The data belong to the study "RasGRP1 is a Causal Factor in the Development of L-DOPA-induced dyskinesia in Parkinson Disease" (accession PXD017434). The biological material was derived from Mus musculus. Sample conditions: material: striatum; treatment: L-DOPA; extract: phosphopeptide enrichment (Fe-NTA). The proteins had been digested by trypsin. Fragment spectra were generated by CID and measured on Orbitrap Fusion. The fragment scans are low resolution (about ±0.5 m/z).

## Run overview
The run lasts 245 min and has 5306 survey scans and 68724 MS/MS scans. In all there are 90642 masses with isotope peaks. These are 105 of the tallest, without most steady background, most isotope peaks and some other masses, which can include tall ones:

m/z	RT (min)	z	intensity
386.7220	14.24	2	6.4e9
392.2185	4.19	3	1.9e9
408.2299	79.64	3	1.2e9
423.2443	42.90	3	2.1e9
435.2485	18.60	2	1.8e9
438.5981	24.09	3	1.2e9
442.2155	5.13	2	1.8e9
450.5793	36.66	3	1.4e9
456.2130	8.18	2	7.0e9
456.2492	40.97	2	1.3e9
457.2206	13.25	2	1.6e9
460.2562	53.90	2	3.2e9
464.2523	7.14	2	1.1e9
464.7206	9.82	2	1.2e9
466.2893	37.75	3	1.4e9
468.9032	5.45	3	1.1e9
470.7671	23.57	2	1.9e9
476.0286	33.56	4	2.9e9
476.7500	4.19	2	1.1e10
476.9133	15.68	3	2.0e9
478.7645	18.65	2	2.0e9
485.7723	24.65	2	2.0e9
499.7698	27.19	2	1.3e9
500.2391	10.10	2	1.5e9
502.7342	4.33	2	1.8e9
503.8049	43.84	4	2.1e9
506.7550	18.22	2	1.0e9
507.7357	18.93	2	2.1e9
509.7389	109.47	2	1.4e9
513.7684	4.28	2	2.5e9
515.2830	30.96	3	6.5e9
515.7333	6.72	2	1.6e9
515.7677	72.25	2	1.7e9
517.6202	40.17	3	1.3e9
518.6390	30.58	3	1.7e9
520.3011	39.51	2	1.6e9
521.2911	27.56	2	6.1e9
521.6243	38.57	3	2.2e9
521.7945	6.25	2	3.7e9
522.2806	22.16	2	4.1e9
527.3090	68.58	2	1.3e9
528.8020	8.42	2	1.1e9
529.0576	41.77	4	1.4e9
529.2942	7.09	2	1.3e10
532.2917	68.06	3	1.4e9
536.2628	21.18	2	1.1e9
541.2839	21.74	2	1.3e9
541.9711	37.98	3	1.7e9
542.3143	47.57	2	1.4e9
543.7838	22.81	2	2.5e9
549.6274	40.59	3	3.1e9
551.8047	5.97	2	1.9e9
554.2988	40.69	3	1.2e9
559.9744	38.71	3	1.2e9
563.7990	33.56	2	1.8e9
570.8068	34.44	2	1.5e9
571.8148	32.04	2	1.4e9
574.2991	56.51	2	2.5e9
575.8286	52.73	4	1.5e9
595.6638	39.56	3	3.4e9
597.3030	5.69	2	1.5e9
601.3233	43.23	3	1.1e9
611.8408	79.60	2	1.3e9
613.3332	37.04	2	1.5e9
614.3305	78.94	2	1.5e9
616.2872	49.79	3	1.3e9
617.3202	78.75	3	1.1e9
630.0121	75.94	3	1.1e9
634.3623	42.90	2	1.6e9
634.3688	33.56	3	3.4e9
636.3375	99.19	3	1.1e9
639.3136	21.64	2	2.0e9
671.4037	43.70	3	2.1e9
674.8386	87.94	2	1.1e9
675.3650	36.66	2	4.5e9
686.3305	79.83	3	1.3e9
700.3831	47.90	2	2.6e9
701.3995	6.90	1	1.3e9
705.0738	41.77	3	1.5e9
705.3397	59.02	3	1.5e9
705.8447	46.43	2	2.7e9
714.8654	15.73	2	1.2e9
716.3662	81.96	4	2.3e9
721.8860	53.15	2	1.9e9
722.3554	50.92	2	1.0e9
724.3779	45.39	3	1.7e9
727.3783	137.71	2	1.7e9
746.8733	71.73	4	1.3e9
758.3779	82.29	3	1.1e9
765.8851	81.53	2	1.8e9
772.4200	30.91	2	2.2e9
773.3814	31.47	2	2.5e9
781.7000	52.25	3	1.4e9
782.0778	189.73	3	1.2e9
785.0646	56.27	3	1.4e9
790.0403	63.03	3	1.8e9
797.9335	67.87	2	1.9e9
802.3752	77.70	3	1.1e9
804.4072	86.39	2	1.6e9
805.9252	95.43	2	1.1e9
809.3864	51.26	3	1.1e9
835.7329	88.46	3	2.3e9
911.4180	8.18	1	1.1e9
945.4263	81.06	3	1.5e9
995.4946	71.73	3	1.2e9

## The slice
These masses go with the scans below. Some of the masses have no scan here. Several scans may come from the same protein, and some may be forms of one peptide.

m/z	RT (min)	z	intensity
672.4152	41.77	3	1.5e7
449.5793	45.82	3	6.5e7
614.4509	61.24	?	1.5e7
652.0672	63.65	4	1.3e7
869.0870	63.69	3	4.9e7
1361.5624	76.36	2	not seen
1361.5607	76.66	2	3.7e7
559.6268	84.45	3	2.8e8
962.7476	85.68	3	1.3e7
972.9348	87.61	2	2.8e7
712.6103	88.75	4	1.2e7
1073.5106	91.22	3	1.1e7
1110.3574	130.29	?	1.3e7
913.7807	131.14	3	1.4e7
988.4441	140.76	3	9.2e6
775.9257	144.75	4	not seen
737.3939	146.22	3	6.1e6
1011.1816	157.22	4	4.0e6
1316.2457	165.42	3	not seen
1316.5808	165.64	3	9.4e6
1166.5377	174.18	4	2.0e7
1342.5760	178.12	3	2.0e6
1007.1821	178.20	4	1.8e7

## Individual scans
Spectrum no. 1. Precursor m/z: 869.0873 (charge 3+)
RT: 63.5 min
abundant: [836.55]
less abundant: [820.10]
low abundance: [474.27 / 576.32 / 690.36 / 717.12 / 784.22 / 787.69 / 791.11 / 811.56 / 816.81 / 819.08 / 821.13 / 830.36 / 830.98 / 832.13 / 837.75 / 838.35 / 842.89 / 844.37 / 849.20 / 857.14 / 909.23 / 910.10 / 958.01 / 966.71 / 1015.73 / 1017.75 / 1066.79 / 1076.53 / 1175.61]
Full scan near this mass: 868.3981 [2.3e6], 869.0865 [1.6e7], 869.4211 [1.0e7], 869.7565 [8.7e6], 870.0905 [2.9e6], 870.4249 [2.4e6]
Matched peaks:
- 820.10: y5
- 830.36: y10^2
- 690.36: b4
- 1017.75: y14-98^2
- 787.69: b10-98^2
- 966.71: b13-98^2
- 821.13: y5 13C
Ranked matches:
1. (tmt)-EDTDQEEK(tmt)AS(ph)NEDVTK(tmt), 0.95

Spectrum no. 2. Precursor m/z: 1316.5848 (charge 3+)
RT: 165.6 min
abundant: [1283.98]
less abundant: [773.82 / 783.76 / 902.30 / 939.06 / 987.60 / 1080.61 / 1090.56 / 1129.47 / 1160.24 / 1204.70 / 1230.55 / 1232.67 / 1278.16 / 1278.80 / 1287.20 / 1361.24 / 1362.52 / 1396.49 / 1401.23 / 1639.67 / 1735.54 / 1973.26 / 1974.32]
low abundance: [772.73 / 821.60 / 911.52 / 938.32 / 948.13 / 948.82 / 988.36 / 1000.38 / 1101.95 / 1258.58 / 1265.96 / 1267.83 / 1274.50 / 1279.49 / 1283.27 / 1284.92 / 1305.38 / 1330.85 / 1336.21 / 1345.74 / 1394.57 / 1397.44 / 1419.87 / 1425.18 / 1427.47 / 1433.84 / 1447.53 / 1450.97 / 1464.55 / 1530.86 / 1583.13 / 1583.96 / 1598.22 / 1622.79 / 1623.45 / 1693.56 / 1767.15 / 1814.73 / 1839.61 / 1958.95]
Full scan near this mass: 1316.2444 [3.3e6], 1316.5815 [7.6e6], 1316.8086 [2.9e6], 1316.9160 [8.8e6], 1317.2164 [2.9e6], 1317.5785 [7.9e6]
Matched peaks:
- 783.76: y7
- 1204.70: b9
- 1080.61: b17^2
- 1396.49: b24-98^2
- 987.60: y19^2 or b15^2
- 1283.98: p-98^3
Ranked matches:
1. (tmt)-GVNFAEEPMRSDS(ph)EN(deam)GEEEEAAEAGAFNAPVINR with an M+1 precursor, 0.50
2. (tmt)-GVNFAEEPMRS(ph)DSENGEEEEAAEAGAFNAPVINR with an M+2 precursor, 0.10

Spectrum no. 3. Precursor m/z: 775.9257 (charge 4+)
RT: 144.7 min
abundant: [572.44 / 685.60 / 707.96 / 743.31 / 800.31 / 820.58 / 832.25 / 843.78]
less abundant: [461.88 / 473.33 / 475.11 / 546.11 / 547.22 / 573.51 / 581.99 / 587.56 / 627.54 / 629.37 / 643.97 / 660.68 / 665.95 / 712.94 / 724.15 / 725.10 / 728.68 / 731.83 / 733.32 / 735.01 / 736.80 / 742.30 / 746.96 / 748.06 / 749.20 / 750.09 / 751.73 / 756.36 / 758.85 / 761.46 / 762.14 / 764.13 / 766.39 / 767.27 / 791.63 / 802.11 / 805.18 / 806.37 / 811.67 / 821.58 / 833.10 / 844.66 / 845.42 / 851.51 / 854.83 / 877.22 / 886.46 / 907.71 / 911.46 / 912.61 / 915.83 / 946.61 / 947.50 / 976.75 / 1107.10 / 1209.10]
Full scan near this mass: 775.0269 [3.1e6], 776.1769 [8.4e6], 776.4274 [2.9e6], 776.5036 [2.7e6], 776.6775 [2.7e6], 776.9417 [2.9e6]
Matched peaks:
- 572.44: y3
- 685.60: y4
- 843.78: y13^2
- 461.88: b6^2
- 546.11: b8^2
- 643.97: b10^2
- 707.96: b11^2
- 756.36: b12^2
- 820.58: b13^2
- 912.61: b15^2
- 1209.10: b20^2
- 811.67: b13-18^2
- 751.73: p-98^4
- 573.51: y3 13C
Ranked matches:
1. (tmt)-LLEHAEPAPVQPQPSS(ph)PQTVLPVK(tmt), 0.55
2. (tmt)-LLEHAEPAPVQPQPSSPQT(ph)VLPVK(tmt), 0.25
3. (tmt)-LLEHAEPAPVQPQPS(ph)SPQTVLPVK(tmt), 0.05

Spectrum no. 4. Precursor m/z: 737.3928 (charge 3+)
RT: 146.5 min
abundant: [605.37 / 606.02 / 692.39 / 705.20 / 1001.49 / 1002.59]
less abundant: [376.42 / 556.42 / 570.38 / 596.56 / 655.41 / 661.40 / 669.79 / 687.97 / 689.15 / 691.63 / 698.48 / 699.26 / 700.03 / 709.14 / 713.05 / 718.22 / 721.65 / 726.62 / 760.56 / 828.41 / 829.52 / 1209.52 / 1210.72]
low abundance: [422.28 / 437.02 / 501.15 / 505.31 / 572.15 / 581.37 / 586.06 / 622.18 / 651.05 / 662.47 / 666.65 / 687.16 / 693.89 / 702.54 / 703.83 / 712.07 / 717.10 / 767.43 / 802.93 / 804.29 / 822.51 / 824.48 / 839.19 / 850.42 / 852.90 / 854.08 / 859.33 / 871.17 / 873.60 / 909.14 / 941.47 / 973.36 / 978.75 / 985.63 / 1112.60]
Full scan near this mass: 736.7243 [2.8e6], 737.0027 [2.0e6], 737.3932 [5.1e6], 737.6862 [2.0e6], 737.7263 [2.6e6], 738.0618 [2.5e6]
Matched peaks:
- 376.42: y1
- 661.40: y4
- 828.41: y5
- 941.47: y6
- 1112.60: y8
- 1209.52: y9
- 605.37: y9^2
- 760.56: b6
- 873.60: b7
- 1001.49: b8
- 691.63: b12^2
- 556.42: y9-98^2
- 596.56: y9-18^2
- 705.20: p-98^3
- 662.47: y4 13C
Ranked matches:
1. (tmt)-TLAGMGLQPGNIS(ph)PTSK(tmt), 0.98

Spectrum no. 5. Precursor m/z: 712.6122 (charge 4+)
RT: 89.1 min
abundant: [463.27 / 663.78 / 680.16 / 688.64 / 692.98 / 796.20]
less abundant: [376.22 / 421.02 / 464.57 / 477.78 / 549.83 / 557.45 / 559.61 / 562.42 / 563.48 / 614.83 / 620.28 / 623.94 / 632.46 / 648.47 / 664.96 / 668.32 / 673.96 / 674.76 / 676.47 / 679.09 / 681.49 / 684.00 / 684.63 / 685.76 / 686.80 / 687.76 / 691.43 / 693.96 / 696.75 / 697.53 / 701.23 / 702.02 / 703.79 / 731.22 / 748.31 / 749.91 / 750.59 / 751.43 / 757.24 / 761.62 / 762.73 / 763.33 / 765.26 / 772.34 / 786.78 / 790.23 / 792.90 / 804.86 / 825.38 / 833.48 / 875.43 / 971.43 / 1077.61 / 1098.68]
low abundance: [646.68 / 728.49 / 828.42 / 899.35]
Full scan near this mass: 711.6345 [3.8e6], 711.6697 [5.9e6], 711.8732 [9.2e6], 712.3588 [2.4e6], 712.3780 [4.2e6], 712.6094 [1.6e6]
Matched peaks:
- 376.22: y1
- 463.27: y2
- 562.42: y3
- 676.47: y4
- 632.46: y7^2
- 761.62: y9^2
- 875.43: y11^2
- 684.63: y14^3
- 663.78: b10^2
- 728.49: b11^2
- 792.90: b12^2
- 563.48: y3 13C
Ranked matches:
1. (tmt)-QSNAS(ph)SDVEVEEK(tmt)ETNVSK(tmt), 0.40
2. (tmt)-QSNASS(ph)DVEVEEK(tmt)ETNVSK(tmt), 0.40
3. (tmt)-QS(ph)NASSDVEVEEK(tmt)ETNVSK(tmt), 0.20

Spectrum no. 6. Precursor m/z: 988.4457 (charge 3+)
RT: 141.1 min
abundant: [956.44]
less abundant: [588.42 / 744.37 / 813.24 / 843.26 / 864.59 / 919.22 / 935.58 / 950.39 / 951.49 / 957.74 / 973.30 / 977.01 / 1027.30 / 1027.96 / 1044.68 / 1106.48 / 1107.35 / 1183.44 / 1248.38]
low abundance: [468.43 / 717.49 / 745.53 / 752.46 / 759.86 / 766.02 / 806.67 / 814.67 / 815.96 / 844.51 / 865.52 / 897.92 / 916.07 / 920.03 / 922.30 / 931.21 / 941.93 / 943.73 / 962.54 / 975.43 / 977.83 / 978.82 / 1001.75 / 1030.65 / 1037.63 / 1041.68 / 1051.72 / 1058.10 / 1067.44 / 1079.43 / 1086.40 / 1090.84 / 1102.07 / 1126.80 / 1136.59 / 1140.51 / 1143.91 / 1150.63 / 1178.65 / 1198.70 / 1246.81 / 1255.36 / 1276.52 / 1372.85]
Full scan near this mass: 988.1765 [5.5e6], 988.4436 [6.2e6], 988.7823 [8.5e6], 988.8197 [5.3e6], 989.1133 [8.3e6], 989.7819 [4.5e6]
Matched peaks:
- 759.86: y12^2
- 1136.59: y19^2
- 1276.52: b8
Ranked matches:
1. (tmt)-DC(cam)WDNQEVPALS(ph)TC(cam)SNANIFRR with an M+1 precursor, 0.15
2. (tmt)-MSDSLWTALSNFSMPS(ph)FPGGSMFR with an M+1 precursor, 0.15
3. (tmt)-MSDSLWTALSNFSMPSFPGGS(ph)MFR with an M+1 precursor, 0.10
4. (tmt)-MSDSLWTALSNFS(ph)MPSFPGGSMFR with an M+1 precursor, 0.10

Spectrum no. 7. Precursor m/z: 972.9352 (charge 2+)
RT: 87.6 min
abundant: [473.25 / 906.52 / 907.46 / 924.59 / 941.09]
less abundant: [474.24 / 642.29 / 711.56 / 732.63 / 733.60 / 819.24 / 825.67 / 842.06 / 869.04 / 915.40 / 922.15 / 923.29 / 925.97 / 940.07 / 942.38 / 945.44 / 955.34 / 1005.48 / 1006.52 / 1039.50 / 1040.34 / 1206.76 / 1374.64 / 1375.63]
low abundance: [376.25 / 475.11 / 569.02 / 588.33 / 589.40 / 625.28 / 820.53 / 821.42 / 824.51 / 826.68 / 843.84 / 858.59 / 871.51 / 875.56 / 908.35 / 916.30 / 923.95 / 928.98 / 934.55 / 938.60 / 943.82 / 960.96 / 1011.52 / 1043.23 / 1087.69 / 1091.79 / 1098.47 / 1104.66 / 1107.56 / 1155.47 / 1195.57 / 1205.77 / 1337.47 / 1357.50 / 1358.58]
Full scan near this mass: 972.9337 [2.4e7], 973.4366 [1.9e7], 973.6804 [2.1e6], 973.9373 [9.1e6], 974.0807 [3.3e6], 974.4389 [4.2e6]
Matched peaks:
- 376.25: y1
- 473.25: y2
- 588.33: y3
- 732.63: y5
- 819.24: y6
- 906.52: y7
- 1005.48: y8
- 1104.66: y9
- 843.84: y14^2
- 1039.50: b9
- 1357.50: b13
- 642.29: b6-98
- 922.15: b8-18
- 923.29: b8-17
- 941.09: b9-98
- 1374.64: b14-98
- 474.24: y2 13C
- 733.60: y5 13C
- 1006.52: y8 13C
- 1358.58: b13 13C
Ranked matches:
1. (ac)-SEGES(ph)QTVVSSGSDPK(tmt), 0.70
2. (ac)-S(ph)EGESQTVVSSGSDPK(tmt), 0.20
3. (ac)-SEGESQT(ph)VVSSGSDPK(tmt), 0.05

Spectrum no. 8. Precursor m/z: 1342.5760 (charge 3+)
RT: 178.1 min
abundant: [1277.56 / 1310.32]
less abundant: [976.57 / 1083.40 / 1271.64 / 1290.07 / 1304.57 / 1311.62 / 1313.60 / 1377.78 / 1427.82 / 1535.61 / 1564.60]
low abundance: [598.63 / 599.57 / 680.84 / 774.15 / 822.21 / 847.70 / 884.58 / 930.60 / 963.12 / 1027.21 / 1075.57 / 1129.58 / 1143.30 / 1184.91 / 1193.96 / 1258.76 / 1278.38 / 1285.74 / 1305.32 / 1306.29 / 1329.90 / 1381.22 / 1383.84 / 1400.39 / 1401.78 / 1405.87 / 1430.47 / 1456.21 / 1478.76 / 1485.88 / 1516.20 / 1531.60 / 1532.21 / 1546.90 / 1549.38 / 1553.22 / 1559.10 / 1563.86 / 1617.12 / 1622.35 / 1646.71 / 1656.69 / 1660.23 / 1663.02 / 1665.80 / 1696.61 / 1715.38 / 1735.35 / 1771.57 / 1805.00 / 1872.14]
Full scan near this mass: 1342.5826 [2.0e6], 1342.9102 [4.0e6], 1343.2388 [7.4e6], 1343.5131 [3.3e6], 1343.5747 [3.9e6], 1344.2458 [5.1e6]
Matched peaks:
- 930.60: y8
- 1129.58: y11
- 1258.76: y12
- 1329.90: y13
- 847.70: b6
- 976.57: b7
- 1313.60: b20^2
- 1622.35: b27^2
- 1304.57: b20-18^2
- 1400.39: b23-98^2
- 1665.80: b29-98^2
- 1310.32: p-98^3
Ranked matches:
1. (tmt)-GVNFAEEPMRS(ph)DS(ph)ENGEEEEAAEAGAFNAPVINR, 0.90

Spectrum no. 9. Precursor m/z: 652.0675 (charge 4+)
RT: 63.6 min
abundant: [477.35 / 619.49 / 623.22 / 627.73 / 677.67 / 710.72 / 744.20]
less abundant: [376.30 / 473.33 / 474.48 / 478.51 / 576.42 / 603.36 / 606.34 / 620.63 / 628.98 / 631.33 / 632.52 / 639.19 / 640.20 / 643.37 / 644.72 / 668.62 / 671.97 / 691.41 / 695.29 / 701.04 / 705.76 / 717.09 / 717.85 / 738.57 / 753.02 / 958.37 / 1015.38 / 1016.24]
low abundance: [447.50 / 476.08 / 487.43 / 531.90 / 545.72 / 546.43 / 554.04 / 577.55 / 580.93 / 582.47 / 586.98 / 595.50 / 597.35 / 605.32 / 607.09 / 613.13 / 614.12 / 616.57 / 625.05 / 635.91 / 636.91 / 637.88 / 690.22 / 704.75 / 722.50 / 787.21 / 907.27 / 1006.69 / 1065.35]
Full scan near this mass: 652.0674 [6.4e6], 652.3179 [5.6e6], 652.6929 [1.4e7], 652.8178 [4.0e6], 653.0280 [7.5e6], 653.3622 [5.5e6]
Matched peaks:
- 376.30: y1
- 477.35: y2
- 576.42: y3
- 691.41: y4
- 586.98: y8^2
- 677.67: y13^3
- 690.22: b4
- 717.85: b8^2
- 753.02: b9^2
- 1015.38: b13^2
- 958.37: y12^2 or b12^2
- 627.73: p-98^4
- 478.51: y2 13C
- 577.55: y3 13C
Ranked matches:
1. (tmt)-EDTDQEEK(tmt)AS(ph)NEDVTK(tmt), 0.98

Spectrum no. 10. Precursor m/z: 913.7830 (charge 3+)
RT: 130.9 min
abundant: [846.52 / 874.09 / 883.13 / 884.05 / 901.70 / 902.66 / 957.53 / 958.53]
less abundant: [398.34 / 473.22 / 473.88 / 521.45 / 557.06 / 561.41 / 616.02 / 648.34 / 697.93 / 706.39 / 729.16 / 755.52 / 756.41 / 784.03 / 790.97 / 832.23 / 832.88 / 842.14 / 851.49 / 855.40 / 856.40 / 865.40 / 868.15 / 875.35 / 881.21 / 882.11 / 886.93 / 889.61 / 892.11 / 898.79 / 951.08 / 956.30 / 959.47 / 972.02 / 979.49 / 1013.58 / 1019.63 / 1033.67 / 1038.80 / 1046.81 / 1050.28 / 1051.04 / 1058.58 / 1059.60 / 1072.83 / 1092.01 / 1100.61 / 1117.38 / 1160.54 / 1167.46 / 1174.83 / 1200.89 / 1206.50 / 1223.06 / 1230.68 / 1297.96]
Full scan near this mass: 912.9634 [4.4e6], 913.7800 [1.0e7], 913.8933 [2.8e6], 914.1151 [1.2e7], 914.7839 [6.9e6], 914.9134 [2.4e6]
Matched peaks: nothing assigned
Ranked matches: unidentified

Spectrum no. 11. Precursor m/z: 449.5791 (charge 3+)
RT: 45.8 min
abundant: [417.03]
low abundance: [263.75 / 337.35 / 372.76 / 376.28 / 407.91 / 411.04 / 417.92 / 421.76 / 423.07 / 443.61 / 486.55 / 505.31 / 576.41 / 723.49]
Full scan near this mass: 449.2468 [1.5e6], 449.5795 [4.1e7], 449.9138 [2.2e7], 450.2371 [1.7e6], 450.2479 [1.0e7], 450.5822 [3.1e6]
Matched peaks: nothing assigned
Ranked matches: none found

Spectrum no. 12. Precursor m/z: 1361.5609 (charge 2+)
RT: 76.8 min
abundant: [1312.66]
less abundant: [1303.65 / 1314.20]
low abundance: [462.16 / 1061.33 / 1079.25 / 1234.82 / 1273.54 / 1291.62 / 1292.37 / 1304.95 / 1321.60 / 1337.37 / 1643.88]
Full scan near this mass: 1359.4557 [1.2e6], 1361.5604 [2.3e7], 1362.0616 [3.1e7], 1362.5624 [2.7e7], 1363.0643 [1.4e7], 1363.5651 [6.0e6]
Matched peaks:
- 462.16: y4
- 1291.62: y11
- 1643.88: b12
- 1273.54: y11-18
- 1312.66: p-98^2
Ranked matches:
1. (tmt)-RAS(ph)VC(cam)AEAYNPDEEEDDAESR, 0.40
2. (tmt)-RASVC(cam)AEAY(ph)NPDEEEDDAESR, 0.15

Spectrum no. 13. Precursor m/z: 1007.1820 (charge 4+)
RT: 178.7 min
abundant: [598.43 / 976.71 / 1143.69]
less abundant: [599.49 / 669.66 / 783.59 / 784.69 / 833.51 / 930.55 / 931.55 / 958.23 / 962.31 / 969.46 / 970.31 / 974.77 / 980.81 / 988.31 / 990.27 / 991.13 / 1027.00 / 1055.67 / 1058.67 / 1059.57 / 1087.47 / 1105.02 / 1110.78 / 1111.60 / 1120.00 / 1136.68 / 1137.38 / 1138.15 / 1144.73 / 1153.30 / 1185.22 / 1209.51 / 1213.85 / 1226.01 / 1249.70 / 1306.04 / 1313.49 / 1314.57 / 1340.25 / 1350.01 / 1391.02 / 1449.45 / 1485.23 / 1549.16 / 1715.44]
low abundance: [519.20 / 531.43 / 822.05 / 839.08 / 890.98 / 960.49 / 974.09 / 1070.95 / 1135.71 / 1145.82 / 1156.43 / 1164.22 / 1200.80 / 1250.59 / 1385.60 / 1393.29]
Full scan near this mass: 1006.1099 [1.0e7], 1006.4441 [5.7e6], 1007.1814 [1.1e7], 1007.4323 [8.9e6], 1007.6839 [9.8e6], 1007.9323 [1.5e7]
Same neutral mass as scan 8, at another charge. Recurring here: scan 8's b7, b20^2 and y8.
Matched peaks:
- 598.43: y5
- 669.66: y6
- 783.59: y7
- 930.55: y8
- 1058.67: y10
- 976.71: b7
- 822.05: b12^2
- 1027.00: b15^2
- 1120.00: b17^2
- 1313.49: b20^2
- 1449.45: b23^2
- 1135.71: b18-98^2
- 1340.25: b21-18^2
- 1143.69: y22-98^2 or y31-98^3
- 599.49: y5 13C
- 931.55: y8 13C
- 1059.57: y10 13C
Ranked matches:
1. (tmt)-GVNFAEEPMRS(ph)DS(ph)ENGEEEEAAEAGAFNAPVINR, 0.90

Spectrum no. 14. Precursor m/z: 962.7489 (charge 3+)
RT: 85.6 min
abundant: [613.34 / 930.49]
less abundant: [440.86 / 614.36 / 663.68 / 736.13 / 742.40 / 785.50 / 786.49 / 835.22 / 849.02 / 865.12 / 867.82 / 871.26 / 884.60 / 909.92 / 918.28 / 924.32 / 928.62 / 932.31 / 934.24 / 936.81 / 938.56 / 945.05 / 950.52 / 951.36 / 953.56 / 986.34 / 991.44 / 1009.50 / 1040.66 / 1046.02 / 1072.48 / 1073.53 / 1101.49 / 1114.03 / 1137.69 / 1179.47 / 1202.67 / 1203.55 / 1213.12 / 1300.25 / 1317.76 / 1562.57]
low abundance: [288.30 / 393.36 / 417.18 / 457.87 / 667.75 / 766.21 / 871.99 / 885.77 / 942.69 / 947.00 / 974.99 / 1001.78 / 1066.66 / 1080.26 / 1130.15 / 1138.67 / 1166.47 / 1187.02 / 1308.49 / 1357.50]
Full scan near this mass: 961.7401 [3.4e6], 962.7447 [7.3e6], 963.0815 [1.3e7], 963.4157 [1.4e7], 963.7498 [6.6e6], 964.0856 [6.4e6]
Matched peaks:
- 288.30: y2
- 417.18: y3
- 613.34: y5
- 742.40: y6
- 871.26: y7
- 1101.49: y9
- 1202.67: y10
- 1317.76: y11
- 393.36: b1
- 766.21: b4
- 440.86: b5^2
- 663.68: b8^2
- 1137.69: b16^2
- 1300.25: b19^2
- 1130.15: y19-98^2
- 1308.49: b8-17
- 736.13: b10-98^2
- 930.49: p-98^3
- 1203.55: y10 13C
Ranked matches:
1. (tmt)-YHHVNS(ph)YDEDDTTEEEPVEIR, 0.95
2. (tmt)-YHHVNSY(ph)DEDDTTEEEPVEIR, 0.05

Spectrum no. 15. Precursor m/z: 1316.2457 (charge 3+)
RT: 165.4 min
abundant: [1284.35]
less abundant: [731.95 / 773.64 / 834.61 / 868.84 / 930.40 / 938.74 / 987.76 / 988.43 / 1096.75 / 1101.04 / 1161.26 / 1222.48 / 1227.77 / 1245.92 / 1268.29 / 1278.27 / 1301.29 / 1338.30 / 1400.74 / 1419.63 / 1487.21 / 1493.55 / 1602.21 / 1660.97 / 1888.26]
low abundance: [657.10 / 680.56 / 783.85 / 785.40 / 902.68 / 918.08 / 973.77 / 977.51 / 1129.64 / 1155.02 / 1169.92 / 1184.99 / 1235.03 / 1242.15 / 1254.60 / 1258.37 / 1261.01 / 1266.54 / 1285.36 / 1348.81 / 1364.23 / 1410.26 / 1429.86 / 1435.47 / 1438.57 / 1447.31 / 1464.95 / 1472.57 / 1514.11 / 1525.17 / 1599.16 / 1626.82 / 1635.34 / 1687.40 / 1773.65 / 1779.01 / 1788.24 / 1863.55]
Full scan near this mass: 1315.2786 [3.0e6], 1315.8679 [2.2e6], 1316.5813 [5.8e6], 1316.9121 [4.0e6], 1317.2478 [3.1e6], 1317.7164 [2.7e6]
Matched peaks:
- 1129.64: y11
- 1400.74: y14
- 938.74: b15-98^2
Ranked matches:
1. (tmt)-GVNFAEEPMRSDS(ph)EN(deam)GEEEEAAEAGAFNAPVINR, 0.35
2. (tmt)-GVN(deam)FAEEPMRSDS(ph)ENGEEEEAAEAGAFNAPVINR, 0.10

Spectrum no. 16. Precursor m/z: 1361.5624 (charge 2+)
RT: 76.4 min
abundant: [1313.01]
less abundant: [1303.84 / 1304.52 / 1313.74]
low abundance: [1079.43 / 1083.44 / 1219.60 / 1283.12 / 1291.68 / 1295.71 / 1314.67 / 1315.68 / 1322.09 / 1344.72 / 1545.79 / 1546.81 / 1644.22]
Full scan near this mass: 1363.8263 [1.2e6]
Matched peaks:
- 1079.43: y9
- 1291.68: y11
- 1219.60: b9-98
- 1545.79: b12-98
- 1313.01: p-98^2
- 1546.81: b12-98 13C
Ranked matches:
1. (tmt)-RAS(ph)VC(cam)AEAYNPDEEEDDAESR, 0.60

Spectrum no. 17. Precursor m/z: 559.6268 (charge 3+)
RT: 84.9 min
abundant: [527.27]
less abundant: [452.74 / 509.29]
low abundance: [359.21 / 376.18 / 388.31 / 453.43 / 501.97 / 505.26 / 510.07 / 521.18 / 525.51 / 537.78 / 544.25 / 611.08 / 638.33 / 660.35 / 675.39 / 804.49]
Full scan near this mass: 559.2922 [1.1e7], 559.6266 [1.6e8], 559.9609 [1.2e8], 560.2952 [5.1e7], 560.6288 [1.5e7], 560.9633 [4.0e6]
Matched peaks: nothing assigned
Ranked matches: none found

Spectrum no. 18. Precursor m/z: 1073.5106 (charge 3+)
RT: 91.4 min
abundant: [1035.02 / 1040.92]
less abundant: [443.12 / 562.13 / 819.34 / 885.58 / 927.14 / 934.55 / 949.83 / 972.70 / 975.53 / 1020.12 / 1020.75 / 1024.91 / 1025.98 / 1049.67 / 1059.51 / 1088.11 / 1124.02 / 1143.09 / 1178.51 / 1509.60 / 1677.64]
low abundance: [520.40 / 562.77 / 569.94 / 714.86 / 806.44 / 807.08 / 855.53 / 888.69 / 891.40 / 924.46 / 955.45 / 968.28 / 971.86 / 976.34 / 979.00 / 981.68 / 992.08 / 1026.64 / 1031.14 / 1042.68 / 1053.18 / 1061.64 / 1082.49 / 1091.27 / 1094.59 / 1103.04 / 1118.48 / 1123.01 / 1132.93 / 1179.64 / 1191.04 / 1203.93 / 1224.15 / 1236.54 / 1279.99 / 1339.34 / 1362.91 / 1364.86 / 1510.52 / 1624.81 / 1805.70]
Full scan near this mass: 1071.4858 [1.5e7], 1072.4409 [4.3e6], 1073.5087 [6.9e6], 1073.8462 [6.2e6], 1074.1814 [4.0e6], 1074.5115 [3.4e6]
Matched peaks:
- 819.34: y5
- 934.55: y6
- 1049.67: y7
- 1178.51: y8
- 1509.60: y11
- 1624.81: y12
- 885.58: b4
- 520.40: b6^2
- 569.94: b7^2
- 855.53: b12^2
- 1143.09: b17^2
- 992.08: y16-98^2
- 1118.48: y19-98^2
- 806.44: b12-98^2
- 971.86: b15-98^2
- 1279.99: b20-98^2
- 1179.64: y8 13C
- 1510.52: y11 13C
Ranked matches:
1. (tmt)-NLAK(tmt)PGVTS(ph)TSDSEDEDDQEGEK(tmt), 0.40
2. (tmt)-NLAK(tmt)PGVTSTS(ph)DSEDEDDQEGEK(tmt), 0.30
3. (tmt)-NLAK(tmt)PGVTST(ph)SDSEDEDDQEGEK(tmt), 0.15
4. (tmt)-NLAK(tmt)PGVT(ph)STSDSEDEDDQEGEK(tmt), 0.15

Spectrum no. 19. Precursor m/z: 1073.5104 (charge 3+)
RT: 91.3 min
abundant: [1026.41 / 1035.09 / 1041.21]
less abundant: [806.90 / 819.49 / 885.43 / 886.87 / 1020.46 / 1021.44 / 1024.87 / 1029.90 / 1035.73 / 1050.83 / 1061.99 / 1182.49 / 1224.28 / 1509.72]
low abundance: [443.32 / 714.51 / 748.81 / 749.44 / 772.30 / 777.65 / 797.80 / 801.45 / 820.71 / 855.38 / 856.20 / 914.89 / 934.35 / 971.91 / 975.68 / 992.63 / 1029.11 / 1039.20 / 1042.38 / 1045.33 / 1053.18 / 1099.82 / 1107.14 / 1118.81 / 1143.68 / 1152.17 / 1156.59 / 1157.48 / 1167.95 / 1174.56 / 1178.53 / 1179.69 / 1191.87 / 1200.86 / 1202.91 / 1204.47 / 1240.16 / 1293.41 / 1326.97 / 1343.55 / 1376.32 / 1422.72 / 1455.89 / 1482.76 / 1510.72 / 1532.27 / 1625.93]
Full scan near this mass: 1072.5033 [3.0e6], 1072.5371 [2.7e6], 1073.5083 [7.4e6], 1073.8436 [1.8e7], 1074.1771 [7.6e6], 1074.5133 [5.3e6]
Matched peaks:
- 819.49: y5
- 934.35: y6
- 1178.53: y8
- 1293.41: y9
- 1509.72: y11
- 885.43: b4
- 1326.97: b9
- 855.38: b12^2
- 801.45: y5-18
- 748.81: b11-98^2
- 971.91: b15-98^2
- 1041.21: p-98^3
- 1510.72: y11 13C
Ranked matches:
1. (tmt)-NLAK(tmt)PGVTSTS(ph)DSEDEDDQEGEK(tmt), 0.50
2. (tmt)-NLAK(tmt)PGVTST(ph)SDSEDEDDQEGEK(tmt), 0.20
3. (tmt)-NLAK(tmt)PGVTS(ph)TSDSEDEDDQEGEK(tmt), 0.15
4. (tmt)-NLAK(tmt)PGVT(ph)STSDSEDEDDQEGEK(tmt), 0.05

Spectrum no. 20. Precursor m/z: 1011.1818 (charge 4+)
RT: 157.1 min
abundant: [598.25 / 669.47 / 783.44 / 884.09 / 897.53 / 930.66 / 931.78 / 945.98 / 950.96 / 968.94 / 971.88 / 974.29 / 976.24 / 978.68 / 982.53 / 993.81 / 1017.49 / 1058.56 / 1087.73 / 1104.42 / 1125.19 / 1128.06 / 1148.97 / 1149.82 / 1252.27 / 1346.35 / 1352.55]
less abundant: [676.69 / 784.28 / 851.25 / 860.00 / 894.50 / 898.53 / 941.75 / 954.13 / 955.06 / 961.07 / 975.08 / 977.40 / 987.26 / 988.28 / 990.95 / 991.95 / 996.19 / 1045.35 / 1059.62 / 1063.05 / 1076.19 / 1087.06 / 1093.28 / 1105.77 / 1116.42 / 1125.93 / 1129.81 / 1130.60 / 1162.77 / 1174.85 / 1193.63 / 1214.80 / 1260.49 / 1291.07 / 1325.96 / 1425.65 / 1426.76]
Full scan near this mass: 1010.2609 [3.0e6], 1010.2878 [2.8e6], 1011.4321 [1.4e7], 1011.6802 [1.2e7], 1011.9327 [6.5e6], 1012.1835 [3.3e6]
Against scan 13, this peptide measures about 16.00 Da heavier. Recurring here: scan 13's y5, y6, y7, y8 and y10. Moved by the same mass, divided by the ion's charge: scan 13's b17^2 to 1128.06.
Matched peaks:
- 598.25: y5
- 669.47: y6
- 783.44: y7
- 930.66: y8
- 1058.56: y10
- 894.50: y17^2
- 1128.06: b17^2
- 784.28: y7 13C
- 931.78: y8 13C
- 1059.62: y10 13C
Ranked matches:
1. (tmt)-GVNFAEEPM(ox)RS(ph)DS(ph)ENGEEEEAAEAGAFNAPVINR, 0.90

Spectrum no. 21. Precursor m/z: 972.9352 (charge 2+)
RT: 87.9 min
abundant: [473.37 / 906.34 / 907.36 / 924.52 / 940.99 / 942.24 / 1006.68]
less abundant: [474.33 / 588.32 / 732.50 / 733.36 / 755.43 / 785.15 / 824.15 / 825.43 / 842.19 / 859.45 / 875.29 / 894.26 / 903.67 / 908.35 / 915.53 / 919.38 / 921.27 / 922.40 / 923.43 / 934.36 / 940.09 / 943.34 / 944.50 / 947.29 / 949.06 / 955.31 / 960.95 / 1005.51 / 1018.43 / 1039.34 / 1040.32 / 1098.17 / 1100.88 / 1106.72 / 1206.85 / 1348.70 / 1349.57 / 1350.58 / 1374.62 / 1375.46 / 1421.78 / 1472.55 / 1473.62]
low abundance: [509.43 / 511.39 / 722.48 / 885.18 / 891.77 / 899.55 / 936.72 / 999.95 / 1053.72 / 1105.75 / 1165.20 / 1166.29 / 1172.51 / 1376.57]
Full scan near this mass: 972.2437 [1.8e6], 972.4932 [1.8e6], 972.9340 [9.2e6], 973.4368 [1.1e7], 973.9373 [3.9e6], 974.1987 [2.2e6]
Matched peaks:
- 473.37: y2
- 588.32: y3
- 732.50: y5
- 906.34: y7
- 1005.51: y8
- 1039.34: b9
- 1472.55: b14
- 859.45: y15-98^2
- 824.15: b7-17
- 842.19: b8-98
- 922.40: b8-18
- 1172.51: b12-98
- 1374.62: b14-98
- 474.33: y2 13C
- 733.36: y5 13C
- 923.43: b8-18 13C
Ranked matches:
1. (ac)-SEGES(ph)QTVVSSGSDPK(tmt), 0.55
2. (ac)-SEGESQT(ph)VVSSGSDPK(tmt), 0.15
3. (ac)-S(ph)EGESQTVVSSGSDPK(tmt), 0.15

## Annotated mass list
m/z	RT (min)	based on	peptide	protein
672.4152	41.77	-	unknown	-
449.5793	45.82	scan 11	unknown	-
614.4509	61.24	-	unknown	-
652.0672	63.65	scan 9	(tmt)-EDTDQEEK(tmt)AS(ph)NEDVTK(tmt)	Psip1
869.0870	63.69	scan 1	(tmt)-EDTDQEEK(tmt)AS(ph)NEDVTK(tmt)	Psip1
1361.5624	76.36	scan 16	(tmt)-RAS(ph)VC(cam)AEAYNPDEEEDDAESR (uncertain)	Prkar2b, if the peptide is right
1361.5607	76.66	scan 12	(tmt)-RAS(ph)VC(cam)AEAYNPDEEEDDAESR (only a guess)	Prkar2b, if the peptide is right
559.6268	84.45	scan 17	unknown	-
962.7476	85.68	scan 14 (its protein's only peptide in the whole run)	(tmt)-YHHVNS(ph)YDEDDTTEEEPVEIR (site uncertain)	Mast1 (rests on one peptide)
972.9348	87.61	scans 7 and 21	(ac)-SEGES(ph)QTVVSSGSDPK(tmt) (site uncertain)	Nrbp1
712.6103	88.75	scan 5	(tmt)-QSNAS(ph)SDVEVEEK(tmt)ETNVSK(tmt) (site uncertain)	Psip1
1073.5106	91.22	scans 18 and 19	(tmt)-NLAK(tmt)PGVTSTS(ph)DSEDEDDQEGEK(tmt) (site uncertain)	Psip1
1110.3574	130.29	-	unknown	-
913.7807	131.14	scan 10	unknown	-
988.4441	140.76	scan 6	(tmt)-DC(cam)WDNQEVPALS(ph)TC(cam)SNANIFRR with an M+1 precursor (only a guess)	-
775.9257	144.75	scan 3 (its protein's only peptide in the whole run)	(tmt)-LLEHAEPAPVQPQPSS(ph)PQTVLPVK(tmt) (site uncertain)	Ube3b (rests on one peptide)
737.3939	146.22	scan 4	(tmt)-TLAGMGLQPGNIS(ph)PTSK(tmt)	Prkch
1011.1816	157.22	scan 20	(tmt)-GVNFAEEPM(ox)RS(ph)DS(ph)ENGEEEEAAEAGAFNAPVINR	Prkar2b
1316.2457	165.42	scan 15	(tmt)-GVNFAEEPMRSDS(ph)EN(deam)GEEEEAAEAGAFNAPVINR (only a guess)	Prkar2b, if the peptide is right
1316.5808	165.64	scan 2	(tmt)-GVNFAEEPMRSDS(ph)EN(deam)GEEEEAAEAGAFNAPVINR with an M+1 precursor (only a guess)	Prkar2b, if the peptide is right
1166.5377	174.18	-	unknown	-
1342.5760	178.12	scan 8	(tmt)-GVNFAEEPMRS(ph)DS(ph)ENGEEEEAAEAGAFNAPVINR	Prkar2b
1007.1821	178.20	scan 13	(tmt)-GVNFAEEPMRS(ph)DS(ph)ENGEEEEAAEAGAFNAPVINR	Prkar2b

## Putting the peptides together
- Scans 1, 5, 9, 18 and 19: 3 peptides of PC4 and SFRS1-interacting protein (Psip1, Q99JF8). These scans cover residues 101-135 and 262-284 of its 528 residues.